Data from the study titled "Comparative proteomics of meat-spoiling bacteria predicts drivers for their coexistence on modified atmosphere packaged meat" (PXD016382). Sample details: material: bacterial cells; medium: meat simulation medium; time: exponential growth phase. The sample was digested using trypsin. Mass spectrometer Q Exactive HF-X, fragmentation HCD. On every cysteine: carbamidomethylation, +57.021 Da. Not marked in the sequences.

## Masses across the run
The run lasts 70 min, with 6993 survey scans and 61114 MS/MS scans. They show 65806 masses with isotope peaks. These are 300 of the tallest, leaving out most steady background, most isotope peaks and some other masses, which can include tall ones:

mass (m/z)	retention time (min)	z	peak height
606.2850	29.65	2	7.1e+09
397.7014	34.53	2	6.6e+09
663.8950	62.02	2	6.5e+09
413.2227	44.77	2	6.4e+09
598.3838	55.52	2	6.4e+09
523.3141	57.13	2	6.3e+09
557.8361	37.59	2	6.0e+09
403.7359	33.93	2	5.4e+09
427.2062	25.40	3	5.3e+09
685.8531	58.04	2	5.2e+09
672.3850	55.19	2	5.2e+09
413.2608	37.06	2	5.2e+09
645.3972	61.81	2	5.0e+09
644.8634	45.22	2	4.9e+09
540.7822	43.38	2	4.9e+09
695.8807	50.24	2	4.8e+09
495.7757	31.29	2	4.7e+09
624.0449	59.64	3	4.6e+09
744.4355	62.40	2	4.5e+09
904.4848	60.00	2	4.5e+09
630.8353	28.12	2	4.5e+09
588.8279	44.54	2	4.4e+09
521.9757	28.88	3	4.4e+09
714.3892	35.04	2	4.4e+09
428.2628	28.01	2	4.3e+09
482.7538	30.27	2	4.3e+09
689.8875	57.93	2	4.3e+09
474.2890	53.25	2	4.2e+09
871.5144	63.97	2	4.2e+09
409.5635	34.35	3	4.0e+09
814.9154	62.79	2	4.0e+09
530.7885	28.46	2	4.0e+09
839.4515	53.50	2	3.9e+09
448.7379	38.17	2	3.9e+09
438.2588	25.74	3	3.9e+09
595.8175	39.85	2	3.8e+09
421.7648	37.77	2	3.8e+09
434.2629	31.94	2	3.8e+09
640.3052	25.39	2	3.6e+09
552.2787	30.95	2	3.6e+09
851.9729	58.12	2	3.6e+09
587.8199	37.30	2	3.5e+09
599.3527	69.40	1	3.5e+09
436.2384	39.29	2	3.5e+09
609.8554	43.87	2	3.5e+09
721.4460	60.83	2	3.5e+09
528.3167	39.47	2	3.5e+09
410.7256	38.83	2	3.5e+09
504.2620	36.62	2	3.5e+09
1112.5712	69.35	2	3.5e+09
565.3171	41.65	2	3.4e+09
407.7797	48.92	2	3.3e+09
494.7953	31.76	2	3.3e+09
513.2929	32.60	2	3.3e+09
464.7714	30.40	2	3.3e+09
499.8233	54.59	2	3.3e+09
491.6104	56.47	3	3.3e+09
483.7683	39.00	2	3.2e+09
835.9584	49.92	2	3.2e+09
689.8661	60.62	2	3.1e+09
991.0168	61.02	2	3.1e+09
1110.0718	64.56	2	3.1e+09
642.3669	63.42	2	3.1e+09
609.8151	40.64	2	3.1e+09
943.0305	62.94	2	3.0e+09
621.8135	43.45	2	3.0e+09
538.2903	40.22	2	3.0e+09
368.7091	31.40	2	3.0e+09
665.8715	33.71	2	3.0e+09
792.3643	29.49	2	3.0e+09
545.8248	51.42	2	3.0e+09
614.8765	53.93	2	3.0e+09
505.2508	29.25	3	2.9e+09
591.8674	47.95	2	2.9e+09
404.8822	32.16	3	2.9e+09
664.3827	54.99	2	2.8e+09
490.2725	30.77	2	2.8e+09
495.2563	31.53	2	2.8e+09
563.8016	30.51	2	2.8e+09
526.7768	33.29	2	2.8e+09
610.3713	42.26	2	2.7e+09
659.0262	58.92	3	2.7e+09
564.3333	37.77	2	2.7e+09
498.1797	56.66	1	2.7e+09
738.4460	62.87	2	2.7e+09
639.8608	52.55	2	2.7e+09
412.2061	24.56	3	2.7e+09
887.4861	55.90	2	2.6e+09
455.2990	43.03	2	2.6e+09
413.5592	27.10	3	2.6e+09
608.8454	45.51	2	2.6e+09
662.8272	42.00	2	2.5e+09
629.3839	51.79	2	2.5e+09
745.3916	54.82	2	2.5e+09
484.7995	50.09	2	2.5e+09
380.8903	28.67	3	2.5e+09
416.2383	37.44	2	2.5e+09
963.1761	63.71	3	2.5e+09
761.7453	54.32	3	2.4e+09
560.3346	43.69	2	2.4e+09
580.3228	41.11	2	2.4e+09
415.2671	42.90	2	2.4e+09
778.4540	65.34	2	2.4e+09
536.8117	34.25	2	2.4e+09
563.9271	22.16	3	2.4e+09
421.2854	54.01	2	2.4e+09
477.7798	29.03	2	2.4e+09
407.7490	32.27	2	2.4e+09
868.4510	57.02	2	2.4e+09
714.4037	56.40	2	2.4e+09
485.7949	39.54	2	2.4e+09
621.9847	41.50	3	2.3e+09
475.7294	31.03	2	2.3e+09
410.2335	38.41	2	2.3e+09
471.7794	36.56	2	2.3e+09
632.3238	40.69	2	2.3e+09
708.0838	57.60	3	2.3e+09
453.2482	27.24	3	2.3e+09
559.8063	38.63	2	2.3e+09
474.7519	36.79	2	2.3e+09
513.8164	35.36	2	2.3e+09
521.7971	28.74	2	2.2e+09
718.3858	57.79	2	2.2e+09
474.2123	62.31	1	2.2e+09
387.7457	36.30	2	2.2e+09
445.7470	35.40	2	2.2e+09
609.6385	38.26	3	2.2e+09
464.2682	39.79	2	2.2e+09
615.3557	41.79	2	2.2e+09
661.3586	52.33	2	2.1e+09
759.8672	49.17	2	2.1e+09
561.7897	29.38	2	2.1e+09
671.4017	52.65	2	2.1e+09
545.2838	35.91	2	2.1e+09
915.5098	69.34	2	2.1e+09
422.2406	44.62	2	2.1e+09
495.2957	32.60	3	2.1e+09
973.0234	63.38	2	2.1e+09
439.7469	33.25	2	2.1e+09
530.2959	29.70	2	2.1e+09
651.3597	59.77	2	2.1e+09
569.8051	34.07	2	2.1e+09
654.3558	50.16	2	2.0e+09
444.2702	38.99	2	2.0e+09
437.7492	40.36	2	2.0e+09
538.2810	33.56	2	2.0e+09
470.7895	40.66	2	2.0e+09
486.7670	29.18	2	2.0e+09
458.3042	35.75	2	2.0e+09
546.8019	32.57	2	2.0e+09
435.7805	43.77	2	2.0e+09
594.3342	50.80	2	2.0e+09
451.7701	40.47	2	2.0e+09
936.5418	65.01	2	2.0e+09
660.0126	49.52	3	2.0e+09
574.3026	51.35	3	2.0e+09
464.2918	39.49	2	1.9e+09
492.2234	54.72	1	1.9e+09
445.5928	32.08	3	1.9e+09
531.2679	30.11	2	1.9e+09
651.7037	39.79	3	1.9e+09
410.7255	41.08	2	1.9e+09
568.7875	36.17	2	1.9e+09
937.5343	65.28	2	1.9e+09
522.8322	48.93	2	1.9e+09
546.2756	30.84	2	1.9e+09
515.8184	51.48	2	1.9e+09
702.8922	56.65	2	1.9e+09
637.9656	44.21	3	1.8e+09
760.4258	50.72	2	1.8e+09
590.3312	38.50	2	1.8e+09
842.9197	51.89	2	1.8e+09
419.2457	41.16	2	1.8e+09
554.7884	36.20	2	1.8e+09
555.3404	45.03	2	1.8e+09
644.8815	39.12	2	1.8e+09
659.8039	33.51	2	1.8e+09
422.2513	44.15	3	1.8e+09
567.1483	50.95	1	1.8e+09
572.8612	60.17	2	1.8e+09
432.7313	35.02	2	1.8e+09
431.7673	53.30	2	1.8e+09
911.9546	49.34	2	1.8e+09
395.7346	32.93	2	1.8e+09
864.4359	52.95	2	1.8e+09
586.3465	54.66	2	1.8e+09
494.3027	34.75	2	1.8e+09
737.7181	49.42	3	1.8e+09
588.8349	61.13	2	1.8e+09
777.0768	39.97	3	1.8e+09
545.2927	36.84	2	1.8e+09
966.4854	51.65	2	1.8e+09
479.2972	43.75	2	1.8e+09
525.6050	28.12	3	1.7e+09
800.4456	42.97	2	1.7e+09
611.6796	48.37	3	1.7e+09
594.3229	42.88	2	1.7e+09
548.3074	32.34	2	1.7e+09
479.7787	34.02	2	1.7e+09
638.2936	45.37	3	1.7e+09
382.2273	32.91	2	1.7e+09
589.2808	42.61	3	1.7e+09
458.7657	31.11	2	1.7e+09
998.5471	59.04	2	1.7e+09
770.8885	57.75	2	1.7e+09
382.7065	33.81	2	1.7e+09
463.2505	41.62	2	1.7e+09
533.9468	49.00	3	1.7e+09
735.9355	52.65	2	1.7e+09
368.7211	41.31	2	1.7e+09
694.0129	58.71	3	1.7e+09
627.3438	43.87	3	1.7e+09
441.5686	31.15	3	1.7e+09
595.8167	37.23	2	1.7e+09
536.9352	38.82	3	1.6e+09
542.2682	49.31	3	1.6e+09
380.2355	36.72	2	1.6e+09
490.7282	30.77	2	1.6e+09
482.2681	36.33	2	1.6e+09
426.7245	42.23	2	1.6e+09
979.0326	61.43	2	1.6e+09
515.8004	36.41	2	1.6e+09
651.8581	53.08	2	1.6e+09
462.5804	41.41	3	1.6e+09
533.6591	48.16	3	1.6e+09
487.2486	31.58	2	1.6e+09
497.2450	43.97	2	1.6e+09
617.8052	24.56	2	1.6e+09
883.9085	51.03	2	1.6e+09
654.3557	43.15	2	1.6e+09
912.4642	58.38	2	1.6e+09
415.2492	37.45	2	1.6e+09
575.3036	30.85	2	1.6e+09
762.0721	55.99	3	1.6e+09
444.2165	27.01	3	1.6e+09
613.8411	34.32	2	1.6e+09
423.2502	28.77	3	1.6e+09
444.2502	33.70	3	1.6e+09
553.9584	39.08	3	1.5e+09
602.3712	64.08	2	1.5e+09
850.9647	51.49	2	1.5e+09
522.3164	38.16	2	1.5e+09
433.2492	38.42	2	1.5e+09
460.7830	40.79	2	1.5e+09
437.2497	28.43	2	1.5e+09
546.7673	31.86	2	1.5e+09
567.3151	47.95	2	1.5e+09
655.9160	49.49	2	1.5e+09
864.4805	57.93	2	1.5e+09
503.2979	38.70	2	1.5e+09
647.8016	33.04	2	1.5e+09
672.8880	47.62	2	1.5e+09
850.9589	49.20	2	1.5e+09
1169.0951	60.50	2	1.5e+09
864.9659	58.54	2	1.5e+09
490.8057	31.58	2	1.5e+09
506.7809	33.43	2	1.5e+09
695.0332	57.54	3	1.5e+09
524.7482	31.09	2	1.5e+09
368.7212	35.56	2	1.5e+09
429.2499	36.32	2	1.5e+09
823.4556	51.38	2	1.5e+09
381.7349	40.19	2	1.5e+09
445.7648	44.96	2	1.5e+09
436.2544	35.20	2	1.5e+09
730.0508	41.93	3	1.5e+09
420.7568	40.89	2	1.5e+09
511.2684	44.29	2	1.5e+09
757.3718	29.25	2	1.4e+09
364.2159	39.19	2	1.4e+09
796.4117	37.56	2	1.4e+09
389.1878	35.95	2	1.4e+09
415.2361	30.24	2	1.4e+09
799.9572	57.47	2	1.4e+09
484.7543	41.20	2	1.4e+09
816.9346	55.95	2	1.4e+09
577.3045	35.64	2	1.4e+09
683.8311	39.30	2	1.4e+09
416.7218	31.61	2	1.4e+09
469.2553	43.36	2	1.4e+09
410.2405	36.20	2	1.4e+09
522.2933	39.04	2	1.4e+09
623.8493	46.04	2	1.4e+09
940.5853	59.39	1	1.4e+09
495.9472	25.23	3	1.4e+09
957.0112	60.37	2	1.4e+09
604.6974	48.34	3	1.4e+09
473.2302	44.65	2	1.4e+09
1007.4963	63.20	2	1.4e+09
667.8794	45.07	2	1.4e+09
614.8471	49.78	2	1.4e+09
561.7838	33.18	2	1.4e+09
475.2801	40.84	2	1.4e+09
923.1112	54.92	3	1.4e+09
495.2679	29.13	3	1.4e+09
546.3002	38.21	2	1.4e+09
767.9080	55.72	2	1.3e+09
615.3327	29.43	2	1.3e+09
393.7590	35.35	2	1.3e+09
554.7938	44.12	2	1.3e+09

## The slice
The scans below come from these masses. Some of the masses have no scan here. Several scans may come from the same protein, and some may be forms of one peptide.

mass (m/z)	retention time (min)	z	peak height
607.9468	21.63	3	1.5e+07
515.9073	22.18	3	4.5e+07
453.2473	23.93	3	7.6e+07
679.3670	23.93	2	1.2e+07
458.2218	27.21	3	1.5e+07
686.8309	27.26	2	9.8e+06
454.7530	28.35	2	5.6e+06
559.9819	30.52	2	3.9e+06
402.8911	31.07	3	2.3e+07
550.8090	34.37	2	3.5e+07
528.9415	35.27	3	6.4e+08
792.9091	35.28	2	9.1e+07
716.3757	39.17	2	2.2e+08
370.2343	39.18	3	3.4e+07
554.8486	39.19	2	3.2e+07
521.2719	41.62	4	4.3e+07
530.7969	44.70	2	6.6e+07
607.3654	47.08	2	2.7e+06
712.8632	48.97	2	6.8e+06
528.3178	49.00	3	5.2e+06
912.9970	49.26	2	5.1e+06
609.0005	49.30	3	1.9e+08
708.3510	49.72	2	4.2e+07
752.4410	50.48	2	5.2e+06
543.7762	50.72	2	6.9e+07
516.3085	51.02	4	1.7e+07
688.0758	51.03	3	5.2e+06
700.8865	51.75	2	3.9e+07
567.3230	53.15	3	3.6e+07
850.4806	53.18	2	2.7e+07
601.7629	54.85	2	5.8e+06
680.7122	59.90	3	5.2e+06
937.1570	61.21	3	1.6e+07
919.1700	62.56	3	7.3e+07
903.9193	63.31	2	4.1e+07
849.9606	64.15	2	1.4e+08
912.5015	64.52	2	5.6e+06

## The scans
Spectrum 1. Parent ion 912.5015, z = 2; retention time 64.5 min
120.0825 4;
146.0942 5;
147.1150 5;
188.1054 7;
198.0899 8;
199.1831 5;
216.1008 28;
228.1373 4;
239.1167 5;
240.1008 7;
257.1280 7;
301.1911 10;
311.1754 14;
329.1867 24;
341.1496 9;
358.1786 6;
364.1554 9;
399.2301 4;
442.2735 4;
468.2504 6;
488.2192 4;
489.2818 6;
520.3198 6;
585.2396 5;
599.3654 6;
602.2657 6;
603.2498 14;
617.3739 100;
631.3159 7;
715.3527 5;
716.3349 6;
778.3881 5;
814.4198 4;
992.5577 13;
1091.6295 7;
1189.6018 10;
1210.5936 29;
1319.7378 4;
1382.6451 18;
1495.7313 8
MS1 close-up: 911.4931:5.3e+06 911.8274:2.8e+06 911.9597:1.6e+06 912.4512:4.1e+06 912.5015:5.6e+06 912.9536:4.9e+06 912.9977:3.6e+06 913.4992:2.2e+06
Candidate sequences:
1. QQTFDLVFLDPPYLK, 90%
Source protein: 16S rRNA (Guanine(966)-N(2))-methyltransferase RsmD (rsmD, A0A2R8A0U7)
Peak identities:
120.0825	imm(F)
147.1150	y1
239.1167	b2-H2O
240.1008	b2-NH3
257.1280	b2
341.1496	b3-NH3
358.1786	b3
364.1554	int TFD
488.2192	b4-NH3
520.3198	y4
602.2657	b5-H2O
603.2498	b5-NH3
617.3739	y5
715.3527	b6-H2O
716.3349	b6-NH3
814.4198	b7-H2O
992.5577	y8
1091.6295	y9
1189.6018	b10-H2O
1319.7378	y11
Probably co-isolated: NTLLGDPTSFFYSFSK, charge 2, m/z 912.45; its peaks: b2 216.1008, b3 329.1867, b4 442.2735, y4 468.2504, y5 631.3159, y6 778.3881, y10 1210.5936, y12 1382.6451, y13 1495.7313

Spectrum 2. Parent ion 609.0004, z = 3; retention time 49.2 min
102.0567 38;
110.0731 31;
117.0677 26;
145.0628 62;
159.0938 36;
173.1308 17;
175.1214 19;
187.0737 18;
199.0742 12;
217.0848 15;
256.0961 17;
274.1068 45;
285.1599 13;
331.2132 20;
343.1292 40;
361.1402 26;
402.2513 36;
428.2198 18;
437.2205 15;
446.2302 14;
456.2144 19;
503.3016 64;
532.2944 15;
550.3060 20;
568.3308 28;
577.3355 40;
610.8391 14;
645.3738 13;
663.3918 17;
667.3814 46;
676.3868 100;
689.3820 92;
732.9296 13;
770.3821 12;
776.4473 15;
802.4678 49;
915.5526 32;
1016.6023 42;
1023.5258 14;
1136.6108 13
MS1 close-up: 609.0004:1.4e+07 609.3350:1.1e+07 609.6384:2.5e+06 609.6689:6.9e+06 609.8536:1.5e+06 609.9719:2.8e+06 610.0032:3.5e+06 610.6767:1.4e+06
Candidate sequences:
1. SGESIPTHTLIWTAGVR, 99%
Source protein: NADH:ubiquinone reductase (non-electrogenic) (CKN69_03465, A0A2R7ZTK3)
Peak identities:
102.0567	imm(E)
110.0731	imm(H)
117.0677	a2
145.0628	b2
159.0938	imm(W)
175.1214	y1
187.0737	int GE
199.0742	int ES-H2O
217.0848	int ES
256.0961	b3-H2O
274.1068	b3
331.2132	y3
343.1292	b4-H2O
361.1402	b4
402.2513	y4
437.2205	int PTHT
456.2144	b5-H2O
503.3016	y5
550.3060	int PTHTL
568.3308	y10-H2O^2+
577.3355	y10^2+
663.3918	int PTHTLI
667.3814	y12-H2O^2+
676.3868	y12^2+
689.3820	y6
732.9296	y13^2+
776.4473	y14^2+
802.4678	y7
915.5526	y8
1016.6023	y9
1023.5258	b10
1136.6108	b11

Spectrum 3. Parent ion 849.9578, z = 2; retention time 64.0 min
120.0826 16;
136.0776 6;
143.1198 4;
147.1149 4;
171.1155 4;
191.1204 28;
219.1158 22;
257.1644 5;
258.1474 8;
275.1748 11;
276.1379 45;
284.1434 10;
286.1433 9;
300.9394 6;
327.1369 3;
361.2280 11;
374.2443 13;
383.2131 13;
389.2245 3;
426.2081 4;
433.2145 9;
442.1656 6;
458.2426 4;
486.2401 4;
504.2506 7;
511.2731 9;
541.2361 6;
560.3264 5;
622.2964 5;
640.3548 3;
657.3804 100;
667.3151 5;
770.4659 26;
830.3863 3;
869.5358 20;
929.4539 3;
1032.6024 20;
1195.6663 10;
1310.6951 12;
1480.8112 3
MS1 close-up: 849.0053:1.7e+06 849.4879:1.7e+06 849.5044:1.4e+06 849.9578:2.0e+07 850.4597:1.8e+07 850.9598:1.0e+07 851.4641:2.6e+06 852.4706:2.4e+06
Candidate sequences:
1. AFGLDYYVIPWVQK, 99%
Source protein: NADH:ubiquinone reductase (non-electrogenic) (CKN69_03465, A0A2R7ZTK3)
Peak identities:
120.0826	imm(F)
136.0776	imm(Y)
143.1198	int GL-CO
147.1149	y1
171.1155	int GL
191.1204	a2
219.1158	b2
257.1644	y2-H2O
258.1474	y2-NH3
275.1748	y2
276.1379	b3
284.1434	int PW
286.1433	int GLD
327.1369	int YY
361.2280	a4
374.2443	y3
383.2131	int PWV
389.2245	b4
426.2081	int YYV
433.2145	int FGLD
442.1656	int DYY
486.2401	b5-H2O
504.2506	b5
511.2731	int PWVQ
541.2361	int DYYV
560.3264	y4
640.3548	y5-NH3
657.3804	y5
667.3151	b6
770.4659	y6
830.3863	b7
869.5358	y7
929.4539	b8
1032.6024	y8
1195.6663	y9
1310.6951	y10
1480.8112	y12

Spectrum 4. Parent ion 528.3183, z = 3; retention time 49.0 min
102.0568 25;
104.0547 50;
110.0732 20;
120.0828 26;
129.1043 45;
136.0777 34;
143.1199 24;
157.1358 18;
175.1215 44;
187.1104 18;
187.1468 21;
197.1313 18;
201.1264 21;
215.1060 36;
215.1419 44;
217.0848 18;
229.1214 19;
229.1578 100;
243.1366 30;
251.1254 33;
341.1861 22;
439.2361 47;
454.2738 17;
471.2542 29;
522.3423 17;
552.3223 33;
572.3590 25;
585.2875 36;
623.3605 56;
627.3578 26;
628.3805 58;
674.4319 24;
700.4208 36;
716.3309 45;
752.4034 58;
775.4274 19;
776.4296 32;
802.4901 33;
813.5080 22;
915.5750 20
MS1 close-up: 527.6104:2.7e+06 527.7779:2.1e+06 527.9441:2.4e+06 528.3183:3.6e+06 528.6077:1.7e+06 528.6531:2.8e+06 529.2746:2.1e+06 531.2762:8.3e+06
Candidate sequences:
1. VDLPDKIQTATLIR, 99%
Source protein: 16S rRNA (Guanine(966)-N(2))-methyltransferase RsmD (rsmD, A0A2R8A0U7)
Peak identities:
175.1215	y1
187.1104	a2
215.1060	b2
522.3423	y9^2+
628.3805	y11^2+
674.4319	y6
802.4901	y7
915.5750	y8

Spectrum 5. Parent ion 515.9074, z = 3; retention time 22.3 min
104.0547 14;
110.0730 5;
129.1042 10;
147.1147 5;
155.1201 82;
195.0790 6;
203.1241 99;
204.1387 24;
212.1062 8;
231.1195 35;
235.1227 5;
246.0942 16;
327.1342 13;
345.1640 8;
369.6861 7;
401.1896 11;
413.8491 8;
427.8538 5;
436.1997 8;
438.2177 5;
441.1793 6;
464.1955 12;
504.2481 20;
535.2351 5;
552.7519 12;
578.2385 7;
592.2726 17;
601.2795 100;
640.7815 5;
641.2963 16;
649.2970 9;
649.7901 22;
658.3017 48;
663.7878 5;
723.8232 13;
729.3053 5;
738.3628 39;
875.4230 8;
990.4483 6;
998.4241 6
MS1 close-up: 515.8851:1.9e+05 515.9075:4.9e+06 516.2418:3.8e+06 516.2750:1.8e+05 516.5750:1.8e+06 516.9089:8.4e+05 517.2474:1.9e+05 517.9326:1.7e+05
Candidate sequences: unidentified

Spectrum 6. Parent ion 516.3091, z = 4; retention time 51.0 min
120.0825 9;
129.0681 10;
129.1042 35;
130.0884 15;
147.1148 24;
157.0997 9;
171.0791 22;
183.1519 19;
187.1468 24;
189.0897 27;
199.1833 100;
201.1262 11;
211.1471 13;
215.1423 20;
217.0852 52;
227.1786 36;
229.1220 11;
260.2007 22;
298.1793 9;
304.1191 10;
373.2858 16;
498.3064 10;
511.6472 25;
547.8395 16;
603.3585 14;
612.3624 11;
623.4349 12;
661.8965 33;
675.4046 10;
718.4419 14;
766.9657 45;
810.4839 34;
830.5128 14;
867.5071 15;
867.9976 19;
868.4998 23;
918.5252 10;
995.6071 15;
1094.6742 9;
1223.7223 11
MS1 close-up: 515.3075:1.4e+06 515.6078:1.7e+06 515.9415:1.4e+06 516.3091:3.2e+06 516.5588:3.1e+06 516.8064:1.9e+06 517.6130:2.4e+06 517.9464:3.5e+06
Candidate sequences:
1. ILTDSPIVEVKEDHILLK, 99%
Source protein: NADH:ubiquinone reductase (non-electrogenic) (CKN69_03465, A0A2R7ZTK3)
Peak identities:
129.1042	y1-H2O
130.0884	y1-NH3
147.1148	y1
183.1519	int PI-CO
187.1468	y3^2+
189.0897	int TD-CO
199.1833	a2
201.1262	int VE-CO
211.1471	int PI
215.1423	int LT
217.0852	int TD
227.1786	b2
229.1220	int VE
260.2007	y2
298.1793	int SPI
304.1191	int TDS
373.2858	y3
498.3064	y8^2+
511.6472	y13^3+
547.8395	y9^2+
603.3585	y10-H2O^2+
612.3624	y10^2+
623.4349	y5
661.8965	y11^2+
718.4419	y12^2+
766.9657	y13^2+
810.4839	y14^2+
867.5071	y7
867.9976	y15^2+
868.4998	y15^2+ 13C
918.5252	y16^2+
995.6071	y8
1094.6742	y9
1223.7223	y10

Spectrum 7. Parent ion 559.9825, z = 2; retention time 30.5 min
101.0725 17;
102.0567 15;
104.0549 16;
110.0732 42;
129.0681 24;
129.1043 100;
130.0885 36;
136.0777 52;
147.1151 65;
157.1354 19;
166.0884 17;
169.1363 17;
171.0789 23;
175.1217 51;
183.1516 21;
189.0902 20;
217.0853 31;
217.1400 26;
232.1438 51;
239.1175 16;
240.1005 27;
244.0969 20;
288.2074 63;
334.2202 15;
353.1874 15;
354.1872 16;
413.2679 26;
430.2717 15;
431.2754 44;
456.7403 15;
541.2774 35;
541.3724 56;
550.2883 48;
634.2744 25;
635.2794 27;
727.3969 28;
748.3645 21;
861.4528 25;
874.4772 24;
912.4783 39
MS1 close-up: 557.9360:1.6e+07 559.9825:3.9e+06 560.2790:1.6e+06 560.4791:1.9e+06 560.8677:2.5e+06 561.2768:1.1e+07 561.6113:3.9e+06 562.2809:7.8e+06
Candidate sequences: unidentified

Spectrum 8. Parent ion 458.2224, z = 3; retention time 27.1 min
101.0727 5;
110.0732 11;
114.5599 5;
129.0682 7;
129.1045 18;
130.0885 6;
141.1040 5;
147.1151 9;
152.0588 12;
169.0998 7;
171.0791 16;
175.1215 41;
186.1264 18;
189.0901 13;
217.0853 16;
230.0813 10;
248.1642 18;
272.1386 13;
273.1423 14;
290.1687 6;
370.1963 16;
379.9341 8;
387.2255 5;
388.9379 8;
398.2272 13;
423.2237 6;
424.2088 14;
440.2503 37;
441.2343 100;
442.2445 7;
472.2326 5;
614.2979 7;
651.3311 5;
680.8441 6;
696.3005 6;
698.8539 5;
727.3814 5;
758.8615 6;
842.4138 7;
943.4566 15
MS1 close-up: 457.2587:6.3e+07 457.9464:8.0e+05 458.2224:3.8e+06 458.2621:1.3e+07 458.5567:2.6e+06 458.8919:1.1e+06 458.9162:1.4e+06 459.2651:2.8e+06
Candidate sequences:
1. TDNVTDINHDTK, 99%
Source protein: NADH:ubiquinone reductase (non-electrogenic) (CKN69_03465, A0A2R7ZTK3)
Peak identities:
110.0732	imm(H)
129.1045	y1-H2O
130.0885	y1-NH3
147.1151	y1
189.0901	a2
217.0853	b2
248.1642	y2
472.2326	y8^2+
614.2979	y5
727.3814	y6
842.4138	y7
943.4566	y8

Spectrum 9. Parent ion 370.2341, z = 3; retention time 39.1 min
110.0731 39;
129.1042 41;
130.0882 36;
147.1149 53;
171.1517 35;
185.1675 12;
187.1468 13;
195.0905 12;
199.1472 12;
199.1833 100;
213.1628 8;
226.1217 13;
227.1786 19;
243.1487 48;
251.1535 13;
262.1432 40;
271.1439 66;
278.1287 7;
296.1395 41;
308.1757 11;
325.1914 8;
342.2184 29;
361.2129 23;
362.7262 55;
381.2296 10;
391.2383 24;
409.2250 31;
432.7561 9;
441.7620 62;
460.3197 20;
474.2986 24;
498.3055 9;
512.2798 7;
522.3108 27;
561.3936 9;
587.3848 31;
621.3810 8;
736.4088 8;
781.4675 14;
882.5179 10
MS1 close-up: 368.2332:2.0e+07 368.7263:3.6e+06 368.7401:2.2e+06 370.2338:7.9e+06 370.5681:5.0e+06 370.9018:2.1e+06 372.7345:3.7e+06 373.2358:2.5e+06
Candidate sequences:
1. LITGHLIVDK, 99%
Source protein: 16S rRNA (Guanine(966)-N(2))-methyltransferase RsmD (rsmD, A0A2R8A0U7)
Peak identities:
110.0731	imm(H)
129.1042	y1-H2O
130.0882	y1-NH3
147.1149	y1
185.1675	int IV-CO
195.0905	int GH
199.1833	a2
213.1628	int IV
227.1786	b2
251.1535	int HL
262.1432	y2
278.1287	int TGH-H2O
296.1395	int TGH
308.1757	int GHL
361.2129	y3
362.7262	y6^2+
391.2383	y7^2+
409.2250	int ITGH
432.7561	y8-H2O^2+
441.7620	y8^2+
474.2986	y4
498.3055	y9^2+
522.3108	b5
587.3848	y5
781.4675	y7
882.5179	y8

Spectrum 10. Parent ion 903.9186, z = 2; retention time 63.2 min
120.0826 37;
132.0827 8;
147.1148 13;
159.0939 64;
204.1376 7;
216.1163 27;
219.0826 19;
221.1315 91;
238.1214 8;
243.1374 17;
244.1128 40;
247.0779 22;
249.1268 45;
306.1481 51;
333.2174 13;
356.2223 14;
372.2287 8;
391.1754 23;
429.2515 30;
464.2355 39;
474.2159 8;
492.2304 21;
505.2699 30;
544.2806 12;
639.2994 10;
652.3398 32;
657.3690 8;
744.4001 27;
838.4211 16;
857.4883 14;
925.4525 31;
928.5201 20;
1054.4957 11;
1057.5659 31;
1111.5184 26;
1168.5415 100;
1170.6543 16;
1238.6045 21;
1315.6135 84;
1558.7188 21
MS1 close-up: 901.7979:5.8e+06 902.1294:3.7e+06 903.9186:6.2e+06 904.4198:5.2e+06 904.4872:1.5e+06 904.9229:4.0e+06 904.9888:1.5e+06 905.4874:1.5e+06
Candidate sequences:
1. TFGWFGGESWFGDSVK, 90%
Source protein: NADH:ubiquinone reductase (non-electrogenic) (CKN69_03465, A0A2R7ZTK3)
Peak identities:
120.0826	imm(F)
147.1148	y1
159.0939	imm(W)
216.1163	int GW-CO
221.1315	a2
244.1128	int GW
249.1268	b2
306.1481	b3
333.2174	y3
464.2355	a4
474.2159	b4-H2O
492.2304	b4
505.2699	y5
639.2994	b5
652.3398	y6
838.4211	y7
925.4525	y8
1054.4957	y9
1111.5184	y10
1168.5415	y11
1315.6135	y12
1558.7188	y14

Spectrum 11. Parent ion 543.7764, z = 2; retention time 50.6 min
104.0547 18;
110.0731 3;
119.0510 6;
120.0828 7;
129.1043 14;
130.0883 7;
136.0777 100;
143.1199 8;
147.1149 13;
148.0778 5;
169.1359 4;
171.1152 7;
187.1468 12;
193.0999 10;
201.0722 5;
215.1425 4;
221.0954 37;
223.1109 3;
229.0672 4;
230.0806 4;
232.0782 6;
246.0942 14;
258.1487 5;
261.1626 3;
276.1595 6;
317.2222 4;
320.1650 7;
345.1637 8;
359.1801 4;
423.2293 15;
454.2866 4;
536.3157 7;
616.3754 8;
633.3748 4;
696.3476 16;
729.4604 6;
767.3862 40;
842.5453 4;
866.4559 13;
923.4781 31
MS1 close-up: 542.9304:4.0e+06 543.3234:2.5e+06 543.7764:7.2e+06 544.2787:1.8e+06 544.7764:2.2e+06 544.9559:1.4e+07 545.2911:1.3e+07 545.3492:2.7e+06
Candidate sequences:
1. YGVACLFEK, 99%
Source protein: NADH:ubiquinone reductase (non-electrogenic) (CKN69_03465, A0A2R7ZTK3)
Peak identities:
120.0828	imm(F)
129.1043	y1-H2O
130.0883	y1-NH3
136.0777	imm(Y)
143.1199	int VA-CO
147.1149	y1
171.1152	int VA
193.0999	a2
221.0954	b2
232.0782	int AC
258.1487	y2-H2O
261.1626	int LF
276.1595	y2
320.1650	b3
345.1637	int ACL
423.2293	y3
536.3157	y4
696.3476	y5
767.3862	y6
866.4559	y7
923.4781	y8
Probably co-isolated: MNLLVEAAVK, charge 2, m/z 544.32; its peaks: b2 246.0942, y3 317.2222, b3 359.1801, y6 616.3754, y7 729.4604, y8 842.5453

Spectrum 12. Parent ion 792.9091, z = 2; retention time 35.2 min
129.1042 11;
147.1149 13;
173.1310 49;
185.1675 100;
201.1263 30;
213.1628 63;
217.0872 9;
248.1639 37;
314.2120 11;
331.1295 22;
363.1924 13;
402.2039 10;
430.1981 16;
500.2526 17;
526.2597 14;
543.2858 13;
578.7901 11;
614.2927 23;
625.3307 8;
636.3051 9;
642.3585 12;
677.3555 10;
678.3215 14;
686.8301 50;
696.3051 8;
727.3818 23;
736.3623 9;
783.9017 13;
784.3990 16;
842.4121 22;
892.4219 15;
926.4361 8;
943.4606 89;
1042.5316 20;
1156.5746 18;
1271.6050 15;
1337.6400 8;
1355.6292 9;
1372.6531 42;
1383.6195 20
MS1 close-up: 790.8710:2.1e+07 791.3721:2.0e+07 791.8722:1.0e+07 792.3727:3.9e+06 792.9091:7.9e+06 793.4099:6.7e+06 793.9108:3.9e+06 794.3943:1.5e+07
Against scan 8, this peptide measures about 212.16 Da heavier. Recurring here: that scan's y1, y2, y5, y6, y7 and y8.
Candidate sequences:
1. LVTDNVTDINHDTK, 99%
Source protein: NADH:ubiquinone reductase (non-electrogenic) (CKN69_03465, A0A2R7ZTK3)
Peak identities:
129.1042	y1-H2O
147.1149	y1
173.1310	int VT-CO
185.1675	a2
201.1263	int VT
213.1628	b2
217.0872	int TD
248.1639	y2
314.2120	b3
331.1295	int TDN
363.1924	y3
430.1981	int VTDN
500.2526	y4
526.2597	b5-NH3
543.2858	b5
578.7901	y10^2+
614.2927	y5
625.3307	b6-NH3
636.3051	y11^2+
642.3585	b6
678.3215	y12-NH3^2+
686.8301	y12^2+
727.3818	y6
736.3623	y13^2+
783.9017	p-H2O^2+
784.3990	p-NH3^2+
842.4121	y7
926.4361	y8-NH3
943.4606	y8
1042.5316	y9
1156.5746	y10
1271.6050	y11
1337.6400	b12
1355.6292	y12-NH3
1372.6531	y12

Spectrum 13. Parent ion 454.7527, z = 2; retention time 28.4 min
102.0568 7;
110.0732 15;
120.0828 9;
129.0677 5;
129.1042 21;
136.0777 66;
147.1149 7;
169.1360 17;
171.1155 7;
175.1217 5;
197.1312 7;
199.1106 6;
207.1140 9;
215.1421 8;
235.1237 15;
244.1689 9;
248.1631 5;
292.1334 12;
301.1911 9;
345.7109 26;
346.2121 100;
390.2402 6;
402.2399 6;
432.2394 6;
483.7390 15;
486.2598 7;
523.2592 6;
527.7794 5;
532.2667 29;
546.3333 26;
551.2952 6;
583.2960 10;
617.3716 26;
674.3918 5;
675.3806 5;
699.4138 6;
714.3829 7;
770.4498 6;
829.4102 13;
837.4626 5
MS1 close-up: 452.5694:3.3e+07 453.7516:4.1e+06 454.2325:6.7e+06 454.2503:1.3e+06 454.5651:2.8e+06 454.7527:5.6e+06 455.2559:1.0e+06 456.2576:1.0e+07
Candidate sequences:
1. AGYAGVAATK, 99%
Source protein: NADH:ubiquinone reductase (non-electrogenic) (CKN69_03465, A0A2R7ZTK3)
Peak identities:
129.0677	b2
129.1042	y1-H2O
136.0777	imm(Y)
147.1149	y1
248.1631	y2
292.1334	b3
301.1911	y3-H2O
390.2402	y4
546.3333	y6
617.3716	y7
837.4626	y9

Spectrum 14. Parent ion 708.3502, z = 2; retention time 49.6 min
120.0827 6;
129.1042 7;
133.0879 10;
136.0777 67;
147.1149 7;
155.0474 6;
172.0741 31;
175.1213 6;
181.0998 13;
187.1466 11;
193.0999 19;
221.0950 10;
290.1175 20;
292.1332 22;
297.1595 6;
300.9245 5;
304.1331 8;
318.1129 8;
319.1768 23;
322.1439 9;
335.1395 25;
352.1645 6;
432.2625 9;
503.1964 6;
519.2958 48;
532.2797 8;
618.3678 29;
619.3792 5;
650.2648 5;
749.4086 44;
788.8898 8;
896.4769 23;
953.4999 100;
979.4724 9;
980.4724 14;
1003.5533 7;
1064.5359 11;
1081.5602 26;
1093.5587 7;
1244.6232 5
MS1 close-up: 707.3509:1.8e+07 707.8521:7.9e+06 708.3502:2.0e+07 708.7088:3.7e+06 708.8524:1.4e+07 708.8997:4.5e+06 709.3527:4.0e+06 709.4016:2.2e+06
Candidate sequences:
1. GNYQGFMVSIGSR, 99%
Source protein: NADH:ubiquinone reductase (non-electrogenic) (CKN69_03465, A0A2R7ZTK3)
Peak identities:
120.0827	imm(F)
136.0777	imm(Y)
155.0474	b2-NH3
172.0741	b2
175.1213	y1
292.1332	int YQ
318.1129	b3-NH3
319.1768	y3
335.1395	b3
432.2625	y4
503.1964	b5-NH3
519.2958	y5
532.2797	y10-H2O^2+
618.3678	y6
650.2648	b6-NH3
749.4086	y7
896.4769	y8
953.4999	y9
1064.5359	y10-NH3
1081.5602	y10
1244.6232	y11

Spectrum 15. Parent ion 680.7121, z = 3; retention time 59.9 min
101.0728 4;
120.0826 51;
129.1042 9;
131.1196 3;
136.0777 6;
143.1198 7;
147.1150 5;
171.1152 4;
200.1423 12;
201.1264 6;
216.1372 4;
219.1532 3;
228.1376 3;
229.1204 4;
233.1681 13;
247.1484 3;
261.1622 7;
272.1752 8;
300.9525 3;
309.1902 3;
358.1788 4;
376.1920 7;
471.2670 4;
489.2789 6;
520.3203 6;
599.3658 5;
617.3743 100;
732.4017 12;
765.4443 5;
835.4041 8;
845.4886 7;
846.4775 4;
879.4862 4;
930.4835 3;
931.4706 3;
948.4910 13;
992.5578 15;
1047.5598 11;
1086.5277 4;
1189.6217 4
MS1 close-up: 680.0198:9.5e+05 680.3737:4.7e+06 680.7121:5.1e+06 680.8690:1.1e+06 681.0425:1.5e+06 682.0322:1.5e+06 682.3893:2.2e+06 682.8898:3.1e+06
Candidate sequences:
1. SKQQTFDLVFLDPPYLK with an M+1 precursor, 99%
Source protein: 16S rRNA (Guanine(966)-N(2))-methyltransferase RsmD (rsmD, A0A2R8A0U7)
Peak identities:
101.0728	imm(Q)
120.0826	imm(F)
129.1042	y1-H2O
136.0777	imm(Y)
147.1150	y1
201.1264	int DL-CO
216.1372	b2
219.1532	int VF-CO
229.1204	int DL
233.1681	int FL-CO
247.1484	int VF
261.1622	int FL
309.1902	y5^2+
358.1788	int QQT
376.1920	int FDL
471.2670	int PPYL
520.3203	y4
617.3743	y5
732.4017	y6
835.4041	b7
845.4886	y7
930.4835	b8-H2O
931.4706	b8-NH3
948.4910	b8
992.5578	y8
1047.5598	b9

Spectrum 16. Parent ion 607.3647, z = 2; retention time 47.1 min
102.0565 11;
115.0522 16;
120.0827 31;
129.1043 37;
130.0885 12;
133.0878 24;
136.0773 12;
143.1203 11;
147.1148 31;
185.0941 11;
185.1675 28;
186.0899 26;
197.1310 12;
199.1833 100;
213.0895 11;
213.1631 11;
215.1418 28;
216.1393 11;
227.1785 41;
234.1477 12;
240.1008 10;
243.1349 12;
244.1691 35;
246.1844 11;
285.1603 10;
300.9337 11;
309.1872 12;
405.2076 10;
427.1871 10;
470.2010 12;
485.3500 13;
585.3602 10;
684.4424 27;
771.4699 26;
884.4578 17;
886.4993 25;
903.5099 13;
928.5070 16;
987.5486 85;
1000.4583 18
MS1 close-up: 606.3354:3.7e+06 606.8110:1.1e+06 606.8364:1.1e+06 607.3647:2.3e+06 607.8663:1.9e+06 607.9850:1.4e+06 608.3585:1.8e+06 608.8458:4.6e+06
Compared with scan 6, the neutral mass is about 848.49 Da lighter. The peaks in common include that scan's b2 and y1. Shifted by that mass: that scan's y9 to 246.1844 (y2 here).
Candidate sequences:
1. ILTDSPIVEVK, 99%
Source protein: NADH:ubiquinone reductase (non-electrogenic) (CKN69_03465, A0A2R7ZTK3)
Peak identities:
102.0565	imm(E)
129.1043	y1-H2O
130.0885	y1-NH3
147.1148	y1
185.0941	int SP
185.1675	int IV-CO
197.1310	int LT-H2O
199.1833	a2
213.1631	int IV
215.1418	int LT
227.1785	b2
246.1844	y2
684.4424	y6
771.4699	y7
886.4993	y8
987.5486	y9

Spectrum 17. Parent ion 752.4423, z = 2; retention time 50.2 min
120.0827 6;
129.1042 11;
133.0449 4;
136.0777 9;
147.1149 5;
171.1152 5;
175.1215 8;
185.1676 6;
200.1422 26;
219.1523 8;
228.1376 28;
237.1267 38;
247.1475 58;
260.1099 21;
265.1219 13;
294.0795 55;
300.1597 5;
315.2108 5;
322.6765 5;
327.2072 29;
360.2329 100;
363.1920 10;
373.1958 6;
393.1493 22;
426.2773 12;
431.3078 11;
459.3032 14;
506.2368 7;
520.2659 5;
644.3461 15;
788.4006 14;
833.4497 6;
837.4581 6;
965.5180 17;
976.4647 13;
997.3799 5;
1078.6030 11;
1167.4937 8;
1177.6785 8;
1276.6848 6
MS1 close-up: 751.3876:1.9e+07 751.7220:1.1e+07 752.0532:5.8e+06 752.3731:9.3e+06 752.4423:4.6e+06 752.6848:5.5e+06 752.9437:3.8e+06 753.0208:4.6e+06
Candidate sequences:
1. NIVVIGAGYAGVAATK, 90%
Source protein: NADH:ubiquinone reductase (non-electrogenic) (CKN69_03465, A0A2R7ZTK3)
Peak identities:
129.1042	y1-H2O
136.0777	imm(Y)
147.1149	y1
200.1422	a2
228.1376	b2
327.2072	b3
426.2773	b4
837.4581	y9
965.5180	y11
1078.6030	y12
1177.6785	y13

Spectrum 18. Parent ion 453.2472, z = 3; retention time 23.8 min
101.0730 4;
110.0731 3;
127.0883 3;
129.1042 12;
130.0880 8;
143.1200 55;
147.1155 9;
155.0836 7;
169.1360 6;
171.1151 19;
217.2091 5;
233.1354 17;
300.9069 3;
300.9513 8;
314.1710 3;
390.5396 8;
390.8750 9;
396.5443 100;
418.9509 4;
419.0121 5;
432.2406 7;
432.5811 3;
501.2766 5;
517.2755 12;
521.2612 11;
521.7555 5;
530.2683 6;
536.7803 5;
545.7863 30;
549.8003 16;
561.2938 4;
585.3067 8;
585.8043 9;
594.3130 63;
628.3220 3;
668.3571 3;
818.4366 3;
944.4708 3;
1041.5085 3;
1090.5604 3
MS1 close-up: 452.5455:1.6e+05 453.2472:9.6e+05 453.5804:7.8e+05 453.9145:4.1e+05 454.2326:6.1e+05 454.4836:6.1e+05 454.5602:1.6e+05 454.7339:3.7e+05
Candidate sequences:
1. AVPGTNTRPTTDK, 98%
Source protein: 16S rRNA (Guanine(966)-N(2))-methyltransferase RsmD (rsmD, A0A2R8A0U7)
Peak identities:
127.0883	int PG-CO
129.1042	y1-H2O
130.0880	y1-NH3
143.1200	a2
147.1155	y1
155.0836	int PG
171.1151	b2
396.5443	y11^3+
517.2755	y9^2+
536.7803	y10-H2O^2+
545.7863	y10^2+
561.2938	y5
585.3067	y11-H2O^2+
585.8043	y11-NH3^2+
594.3130	y11^2+
818.4366	y7
1090.5604	y10

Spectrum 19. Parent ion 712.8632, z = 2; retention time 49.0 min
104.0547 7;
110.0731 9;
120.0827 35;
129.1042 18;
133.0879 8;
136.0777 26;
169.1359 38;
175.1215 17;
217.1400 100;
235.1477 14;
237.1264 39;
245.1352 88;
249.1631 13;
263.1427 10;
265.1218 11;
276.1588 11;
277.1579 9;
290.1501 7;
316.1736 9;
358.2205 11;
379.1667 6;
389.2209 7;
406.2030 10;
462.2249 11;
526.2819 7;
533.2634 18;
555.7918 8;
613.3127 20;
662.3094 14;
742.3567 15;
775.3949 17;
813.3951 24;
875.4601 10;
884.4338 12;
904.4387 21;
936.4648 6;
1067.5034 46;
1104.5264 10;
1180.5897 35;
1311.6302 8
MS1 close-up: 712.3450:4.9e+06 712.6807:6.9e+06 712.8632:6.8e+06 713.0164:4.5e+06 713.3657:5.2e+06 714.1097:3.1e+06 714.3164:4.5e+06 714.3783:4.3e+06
Candidate sequences:
1. IMIYEIEAGEKE, 99%
Source protein: 16S rRNA (Guanine(966)-N(2))-methyltransferase RsmD (rsmD, A0A2R8A0U7)
Peak identities:
104.0547	imm(M)
136.0777	imm(Y)
217.1400	a2
245.1352	b2
249.1631	int IY-CO
276.1588	y2
277.1579	int IY
358.2205	b3
406.2030	int IYE
462.2249	y4
533.2634	y5
662.3094	y6
775.3949	y7
904.4387	y8
1067.5034	y9
1180.5897	y10
1311.6302	y11

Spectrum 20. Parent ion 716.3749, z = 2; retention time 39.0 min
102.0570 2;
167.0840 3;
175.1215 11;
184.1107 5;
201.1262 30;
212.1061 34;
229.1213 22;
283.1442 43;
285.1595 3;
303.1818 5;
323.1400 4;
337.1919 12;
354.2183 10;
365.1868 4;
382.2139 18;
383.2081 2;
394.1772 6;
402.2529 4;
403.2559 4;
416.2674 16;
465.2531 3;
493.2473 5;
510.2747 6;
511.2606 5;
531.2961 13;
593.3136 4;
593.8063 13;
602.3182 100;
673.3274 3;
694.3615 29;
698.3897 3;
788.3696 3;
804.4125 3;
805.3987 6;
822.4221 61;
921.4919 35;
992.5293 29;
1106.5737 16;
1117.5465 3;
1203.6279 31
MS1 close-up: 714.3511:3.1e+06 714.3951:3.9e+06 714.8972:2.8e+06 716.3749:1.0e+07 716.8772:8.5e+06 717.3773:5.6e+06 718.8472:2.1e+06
Candidate sequences:
1. VEPNAVQYDLQR, 99%
Source protein: NADH:ubiquinone reductase (non-electrogenic) (CKN69_03465, A0A2R7ZTK3)
Peak identities:
102.0570	imm(E)
175.1215	y1
184.1107	int PN-CO
201.1262	a2
212.1061	int PN
229.1213	b2
283.1442	int PNA
285.1595	int NAV
303.1818	y2
382.2139	int PNAV
416.2674	y3
493.2473	b5-H2O
510.2747	int PNAVQ
511.2606	b5
531.2961	y4
593.3136	y10-H2O^2+
593.8063	y10-NH3^2+
602.3182	y10^2+
694.3615	y5
804.4125	y6-H2O
805.3987	y6-NH3
822.4221	y6
921.4919	y7
992.5293	y8
1106.5737	y9
1203.6279	y10

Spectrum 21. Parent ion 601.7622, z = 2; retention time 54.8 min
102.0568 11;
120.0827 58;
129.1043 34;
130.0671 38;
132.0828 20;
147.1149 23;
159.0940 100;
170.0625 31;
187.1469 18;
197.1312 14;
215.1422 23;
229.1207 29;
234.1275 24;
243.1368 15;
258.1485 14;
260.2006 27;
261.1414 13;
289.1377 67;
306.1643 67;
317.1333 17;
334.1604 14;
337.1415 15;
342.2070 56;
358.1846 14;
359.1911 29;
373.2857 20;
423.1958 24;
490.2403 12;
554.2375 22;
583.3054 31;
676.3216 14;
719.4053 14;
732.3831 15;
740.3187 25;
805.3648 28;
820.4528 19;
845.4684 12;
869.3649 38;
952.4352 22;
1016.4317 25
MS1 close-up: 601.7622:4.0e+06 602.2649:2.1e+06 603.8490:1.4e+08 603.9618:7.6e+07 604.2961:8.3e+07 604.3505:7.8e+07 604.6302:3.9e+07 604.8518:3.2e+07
Candidate sequences:
1. WFEWMM[Oxidation]EK, 95%
Source protein: NADH:ubiquinone reductase (non-electrogenic) (CKN69_03465, A0A2R7ZTK3)
Peak identities:
102.0568	imm(E)
120.0827	imm(F)
129.1043	y1-H2O
147.1149	y1
159.0940	imm(W)
258.1485	y2-H2O
306.1643	a2
334.1604	b2
423.1958	y3
490.2403	y4-CH4SO
554.2375	y4
676.3216	y5-CH4SO
740.3187	y5
805.3648	y6-CH4SO
869.3649	y6
952.4352	y7-CH4SO
1016.4317	y7

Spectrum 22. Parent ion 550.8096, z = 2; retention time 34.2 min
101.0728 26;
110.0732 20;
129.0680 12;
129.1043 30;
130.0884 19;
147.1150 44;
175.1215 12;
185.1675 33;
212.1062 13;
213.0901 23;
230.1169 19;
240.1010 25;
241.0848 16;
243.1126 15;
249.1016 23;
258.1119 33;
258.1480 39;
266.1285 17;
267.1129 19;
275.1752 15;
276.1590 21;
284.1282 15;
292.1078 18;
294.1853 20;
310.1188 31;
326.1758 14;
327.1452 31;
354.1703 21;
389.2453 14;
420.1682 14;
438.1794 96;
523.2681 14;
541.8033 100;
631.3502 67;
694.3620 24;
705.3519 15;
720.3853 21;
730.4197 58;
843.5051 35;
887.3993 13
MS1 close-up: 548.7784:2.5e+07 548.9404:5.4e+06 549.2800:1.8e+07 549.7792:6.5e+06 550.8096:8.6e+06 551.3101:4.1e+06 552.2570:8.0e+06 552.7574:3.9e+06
Candidate sequences:
1. QEIVNQIEK, 99%
Source protein: 16S rRNA (Guanine(966)-N(2))-methyltransferase RsmD (rsmD, A0A2R8A0U7)
Peak identities:
101.0728	a1
129.1043	y1-H2O
130.0884	y1-NH3
147.1150	y1
230.1169	a2
240.1010	b2-H2O
241.0848	b2-NH3
243.1126	int NQ
258.1119	b2
258.1480	y2-H2O
276.1590	y2
354.1703	b3-NH3
389.2453	y3
541.8033	p-H2O^2+
631.3502	y5
694.3620	b6-H2O
730.4197	y6
843.5051	y7

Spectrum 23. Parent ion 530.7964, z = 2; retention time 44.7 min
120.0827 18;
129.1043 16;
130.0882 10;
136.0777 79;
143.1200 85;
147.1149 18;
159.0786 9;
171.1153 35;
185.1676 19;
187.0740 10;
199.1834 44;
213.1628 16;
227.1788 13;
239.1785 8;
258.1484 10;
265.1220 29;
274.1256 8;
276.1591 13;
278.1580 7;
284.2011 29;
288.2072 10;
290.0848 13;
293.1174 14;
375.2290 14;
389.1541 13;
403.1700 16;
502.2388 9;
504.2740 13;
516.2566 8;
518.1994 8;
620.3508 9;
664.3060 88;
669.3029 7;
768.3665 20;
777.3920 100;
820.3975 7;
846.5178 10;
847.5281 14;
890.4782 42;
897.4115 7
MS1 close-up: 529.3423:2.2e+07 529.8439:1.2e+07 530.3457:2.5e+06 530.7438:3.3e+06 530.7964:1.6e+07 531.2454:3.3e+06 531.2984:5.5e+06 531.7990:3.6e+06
Candidate sequences:
1. GLIICEVEK, 99%
Source protein: 16S rRNA (Guanine(966)-N(2))-methyltransferase RsmD (rsmD, A0A2R8A0U7)
Peak identities:
129.1043	y1-H2O
130.0882	y1-NH3
143.1200	a2
147.1149	y1
171.1153	b2
199.1834	int LI-CO
227.1788	int LI
258.1484	y2-H2O
274.1256	int IC
276.1591	y2
284.2011	b3
290.0848	int CE
375.2290	y3
389.1541	int CEV
403.1700	int ICE
502.2388	int ICEV
504.2740	y4
516.2566	int IICE
518.1994	int CEVE
664.3060	y5
777.3920	y6
890.4782	y7

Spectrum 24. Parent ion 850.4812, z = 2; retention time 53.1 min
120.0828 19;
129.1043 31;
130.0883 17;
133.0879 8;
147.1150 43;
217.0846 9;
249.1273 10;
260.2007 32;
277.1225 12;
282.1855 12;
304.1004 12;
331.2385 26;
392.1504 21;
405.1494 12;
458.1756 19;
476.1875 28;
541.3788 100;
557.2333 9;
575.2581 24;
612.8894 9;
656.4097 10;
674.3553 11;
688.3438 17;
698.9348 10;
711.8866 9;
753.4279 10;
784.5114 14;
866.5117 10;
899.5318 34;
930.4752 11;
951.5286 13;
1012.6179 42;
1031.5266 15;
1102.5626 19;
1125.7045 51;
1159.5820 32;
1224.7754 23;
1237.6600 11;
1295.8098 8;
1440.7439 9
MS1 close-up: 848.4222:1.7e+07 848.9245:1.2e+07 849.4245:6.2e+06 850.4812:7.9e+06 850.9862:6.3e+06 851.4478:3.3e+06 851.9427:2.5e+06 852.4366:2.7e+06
Candidate sequences:
1. GMDTAVLIDKDPLALK, 99%
Source protein: 16S rRNA (Guanine(966)-N(2))-methyltransferase RsmD (rsmD, A0A2R8A0U7)
Peak identities:
129.1043	y1-H2O
130.0883	y1-NH3
147.1150	y1
217.0846	int DT
260.2007	y2
282.1855	int PLA
304.1004	b3
331.2385	y3
405.1494	b4
458.1756	b5-H2O
476.1875	b5
541.3788	y5
575.2581	b6
612.8894	y11^2+
656.4097	y6
688.3438	b7
698.9348	y13^2+
784.5114	y7
899.5318	y8
1012.6179	y9
1125.7045	y10
1159.5820	b11
1224.7754	y11
1295.8098	y12

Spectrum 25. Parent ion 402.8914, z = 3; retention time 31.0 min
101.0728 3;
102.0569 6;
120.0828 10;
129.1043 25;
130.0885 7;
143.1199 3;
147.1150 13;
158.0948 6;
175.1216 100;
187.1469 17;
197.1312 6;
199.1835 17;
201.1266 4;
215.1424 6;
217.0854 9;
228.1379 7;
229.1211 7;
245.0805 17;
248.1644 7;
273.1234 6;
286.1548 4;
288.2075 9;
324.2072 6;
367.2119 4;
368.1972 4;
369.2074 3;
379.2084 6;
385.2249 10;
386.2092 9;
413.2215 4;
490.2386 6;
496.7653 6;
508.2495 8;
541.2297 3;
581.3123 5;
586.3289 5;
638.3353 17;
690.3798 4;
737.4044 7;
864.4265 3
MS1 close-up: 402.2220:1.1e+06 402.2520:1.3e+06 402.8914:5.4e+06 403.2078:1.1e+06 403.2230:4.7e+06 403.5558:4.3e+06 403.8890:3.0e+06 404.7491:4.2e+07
Candidate sequences:
1. TIKENIEMTK, 99%
Source protein: 16S rRNA (Guanine(966)-N(2))-methyltransferase RsmD (rsmD, A0A2R8A0U7)
Peak identities:
102.0569	imm(E)
129.1043	y1-H2O
130.0885	y1-NH3
147.1150	y1
187.1469	a2
197.1312	b2-H2O
215.1424	b2
248.1644	y2
368.1972	y6^2+
369.2074	y9^3+
379.2084	y3
490.2386	y4-H2O
496.7653	y8^2+
508.2495	y4
586.3289	b5
864.4265	y7
Probably co-isolated: LIDEVGPAHEK, charge 3, m/z 403.22; its peaks: y3 413.2215, y5 581.3123, y6 638.3353, y7 737.4044

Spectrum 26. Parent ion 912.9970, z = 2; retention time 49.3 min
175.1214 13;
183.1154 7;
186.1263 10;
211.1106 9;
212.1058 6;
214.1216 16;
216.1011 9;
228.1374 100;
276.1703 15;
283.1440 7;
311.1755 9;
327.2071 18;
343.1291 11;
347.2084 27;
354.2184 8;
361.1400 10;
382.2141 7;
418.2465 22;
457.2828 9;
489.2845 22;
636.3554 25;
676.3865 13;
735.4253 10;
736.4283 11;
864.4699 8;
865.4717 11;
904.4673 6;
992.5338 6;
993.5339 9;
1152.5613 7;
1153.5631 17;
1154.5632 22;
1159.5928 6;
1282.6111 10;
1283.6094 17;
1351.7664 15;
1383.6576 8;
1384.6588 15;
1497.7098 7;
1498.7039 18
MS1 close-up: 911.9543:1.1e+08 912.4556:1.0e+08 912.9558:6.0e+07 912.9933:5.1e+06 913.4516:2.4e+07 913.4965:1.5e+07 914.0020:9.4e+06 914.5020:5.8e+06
The same neutral mass as scan 2, at another charge and at about the same time. The peaks in common include that scan's b4, y1 and y12^2+.
Candidate sequences:
1. SGESIPTHTLIWTAGVR, 60%
Source protein: NADH:ubiquinone reductase (non-electrogenic) (CKN69_03465, A0A2R7ZTK3), if the peptide is right
Peak identities:
175.1214	y1
343.1291	b4-H2O
361.1400	b4
676.3865	y12^2+
904.4673	p-NH3^2+
1351.7664	y12

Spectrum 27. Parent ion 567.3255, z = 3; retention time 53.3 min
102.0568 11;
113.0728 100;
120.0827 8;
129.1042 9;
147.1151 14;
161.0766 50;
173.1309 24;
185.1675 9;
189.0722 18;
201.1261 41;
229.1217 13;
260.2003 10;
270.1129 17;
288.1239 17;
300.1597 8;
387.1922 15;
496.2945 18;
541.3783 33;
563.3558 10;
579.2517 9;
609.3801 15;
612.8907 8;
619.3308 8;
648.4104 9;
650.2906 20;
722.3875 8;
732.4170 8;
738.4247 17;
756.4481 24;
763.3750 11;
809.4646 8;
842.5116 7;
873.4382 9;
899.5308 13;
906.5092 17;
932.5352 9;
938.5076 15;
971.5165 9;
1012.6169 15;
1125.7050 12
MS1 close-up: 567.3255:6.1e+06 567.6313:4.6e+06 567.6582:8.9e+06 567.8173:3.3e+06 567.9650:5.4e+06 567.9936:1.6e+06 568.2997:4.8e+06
The same neutral mass as scan 24, in a different charge state and at about the same time. Shared peaks include that scan's y1, y2, y5, y8, y9, y10 and y11^2+.
Candidate sequences:
1. GMDTAVLIDKDPLALK, 99%
Source protein: 16S rRNA (Guanine(966)-N(2))-methyltransferase RsmD (rsmD, A0A2R8A0U7)
Peak identities:
129.1042	y1-H2O
147.1151	y1
161.0766	a2
189.0722	b2
260.2003	y2
270.1129	int DTA-H2O
288.1239	int DTA
387.1922	int DTAV
541.3783	y5
563.3558	y10^2+
612.8907	y11^2+
648.4104	y12^2+
756.4481	y14^2+
899.5308	y8
1012.6169	y9
1125.7050	y10
Probably co-isolated: RIPEIEAEIADMADK, charge 3, m/z 567.63; its peaks: b4 496.2945, y5 579.2517, b5 609.3801, y6 650.2906, b6 738.4247, y7 763.3750, b7 809.4646, b8 938.5076

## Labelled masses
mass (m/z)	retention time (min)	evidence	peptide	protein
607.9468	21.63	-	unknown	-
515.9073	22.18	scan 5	unknown	-
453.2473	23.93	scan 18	AVPGTNTRPTTDK	rsmD
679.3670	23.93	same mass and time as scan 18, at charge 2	AVPGTNTRPTTDK	rsmD
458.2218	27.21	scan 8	TDNVTDINHDTK	NADH:ubiquinone reductase (non-electrogenic) (A0A2R7ZTK3)
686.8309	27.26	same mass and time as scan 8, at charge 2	TDNVTDINHDTK	NADH:ubiquinone reductase (non-electrogenic) (A0A2R7ZTK3)
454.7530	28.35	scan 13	AGYAGVAATK	NADH:ubiquinone reductase (non-electrogenic) (A0A2R7ZTK3)
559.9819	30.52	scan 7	unknown	-
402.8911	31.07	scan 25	TIKENIEMTK	rsmD
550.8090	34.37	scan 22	QEIVNQIEK	rsmD
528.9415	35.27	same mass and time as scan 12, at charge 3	LVTDNVTDINHDTK	NADH:ubiquinone reductase (non-electrogenic) (A0A2R7ZTK3)
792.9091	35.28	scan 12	LVTDNVTDINHDTK	NADH:ubiquinone reductase (non-electrogenic) (A0A2R7ZTK3)
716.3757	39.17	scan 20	VEPNAVQYDLQR	NADH:ubiquinone reductase (non-electrogenic) (A0A2R7ZTK3)
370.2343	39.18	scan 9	LITGHLIVDK	rsmD
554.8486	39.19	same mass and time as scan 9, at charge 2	LITGHLIVDK	rsmD
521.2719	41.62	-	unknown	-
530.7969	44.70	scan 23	GLIICEVEK	rsmD
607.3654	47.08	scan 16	ILTDSPIVEVK	NADH:ubiquinone reductase (non-electrogenic) (A0A2R7ZTK3)
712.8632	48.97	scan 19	IMIYEIEAGEKE	rsmD
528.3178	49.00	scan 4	VDLPDKIQTATLIR	rsmD
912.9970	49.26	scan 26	SGESIPTHTLIWTAGVR (uncertain)	NADH:ubiquinone reductase (non-electrogenic) (A0A2R7ZTK3), if the peptide is right
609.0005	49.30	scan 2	SGESIPTHTLIWTAGVR	NADH:ubiquinone reductase (non-electrogenic) (A0A2R7ZTK3)
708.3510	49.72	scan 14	GNYQGFMVSIGSR	NADH:ubiquinone reductase (non-electrogenic) (A0A2R7ZTK3)
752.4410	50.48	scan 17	NIVVIGAGYAGVAATK	NADH:ubiquinone reductase (non-electrogenic) (A0A2R7ZTK3)
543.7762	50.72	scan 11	YGVACLFEK	NADH:ubiquinone reductase (non-electrogenic) (A0A2R7ZTK3)
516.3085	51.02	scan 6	ILTDSPIVEVKEDHILLK	NADH:ubiquinone reductase (non-electrogenic) (A0A2R7ZTK3)
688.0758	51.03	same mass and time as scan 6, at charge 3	ILTDSPIVEVKEDHILLK	NADH:ubiquinone reductase (non-electrogenic) (A0A2R7ZTK3)
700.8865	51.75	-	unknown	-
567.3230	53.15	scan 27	GMDTAVLIDKDPLALK	rsmD
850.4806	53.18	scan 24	GMDTAVLIDKDPLALK	rsmD
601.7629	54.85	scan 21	WFEWMM[Oxidation]EK	NADH:ubiquinone reductase (non-electrogenic) (A0A2R7ZTK3)
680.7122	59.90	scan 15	SKQQTFDLVFLDPPYLK with an M+1 precursor	rsmD
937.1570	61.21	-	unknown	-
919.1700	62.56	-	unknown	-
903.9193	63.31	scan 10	TFGWFGGESWFGDSVK	NADH:ubiquinone reductase (non-electrogenic) (A0A2R7ZTK3)
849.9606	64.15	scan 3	AFGLDYYVIPWVQK	NADH:ubiquinone reductase (non-electrogenic) (A0A2R7ZTK3)
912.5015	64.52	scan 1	QQTFDLVFLDPPYLK	rsmD

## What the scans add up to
- Scans 1, 4, 9, 15, 18, 19, 22, 23, 24, 25 and 27: 10 peptides of 16S rRNA (Guanine(966)-N(2))-methyltransferase RsmD (rsmD, A0A2R8A0U7). These scans cover residues 15-27, 63-88, 109-153, 155-168 and 177-188 of its 188 residues.
- Scans 2, 3, 6, 8, 10, 11, 12, 13, 14, 16, 17, 20 and 21: 13 peptides of NADH:ubiquinone reductase (non-electrogenic) (CKN69_03465, A0A2R7ZTK3). These scans cover residues 5-20, 57-68, 78-91, 231-265, 346-367, 446-461, 513-520 and 593-606 of its 623 residues. Scan 26 may belong here too.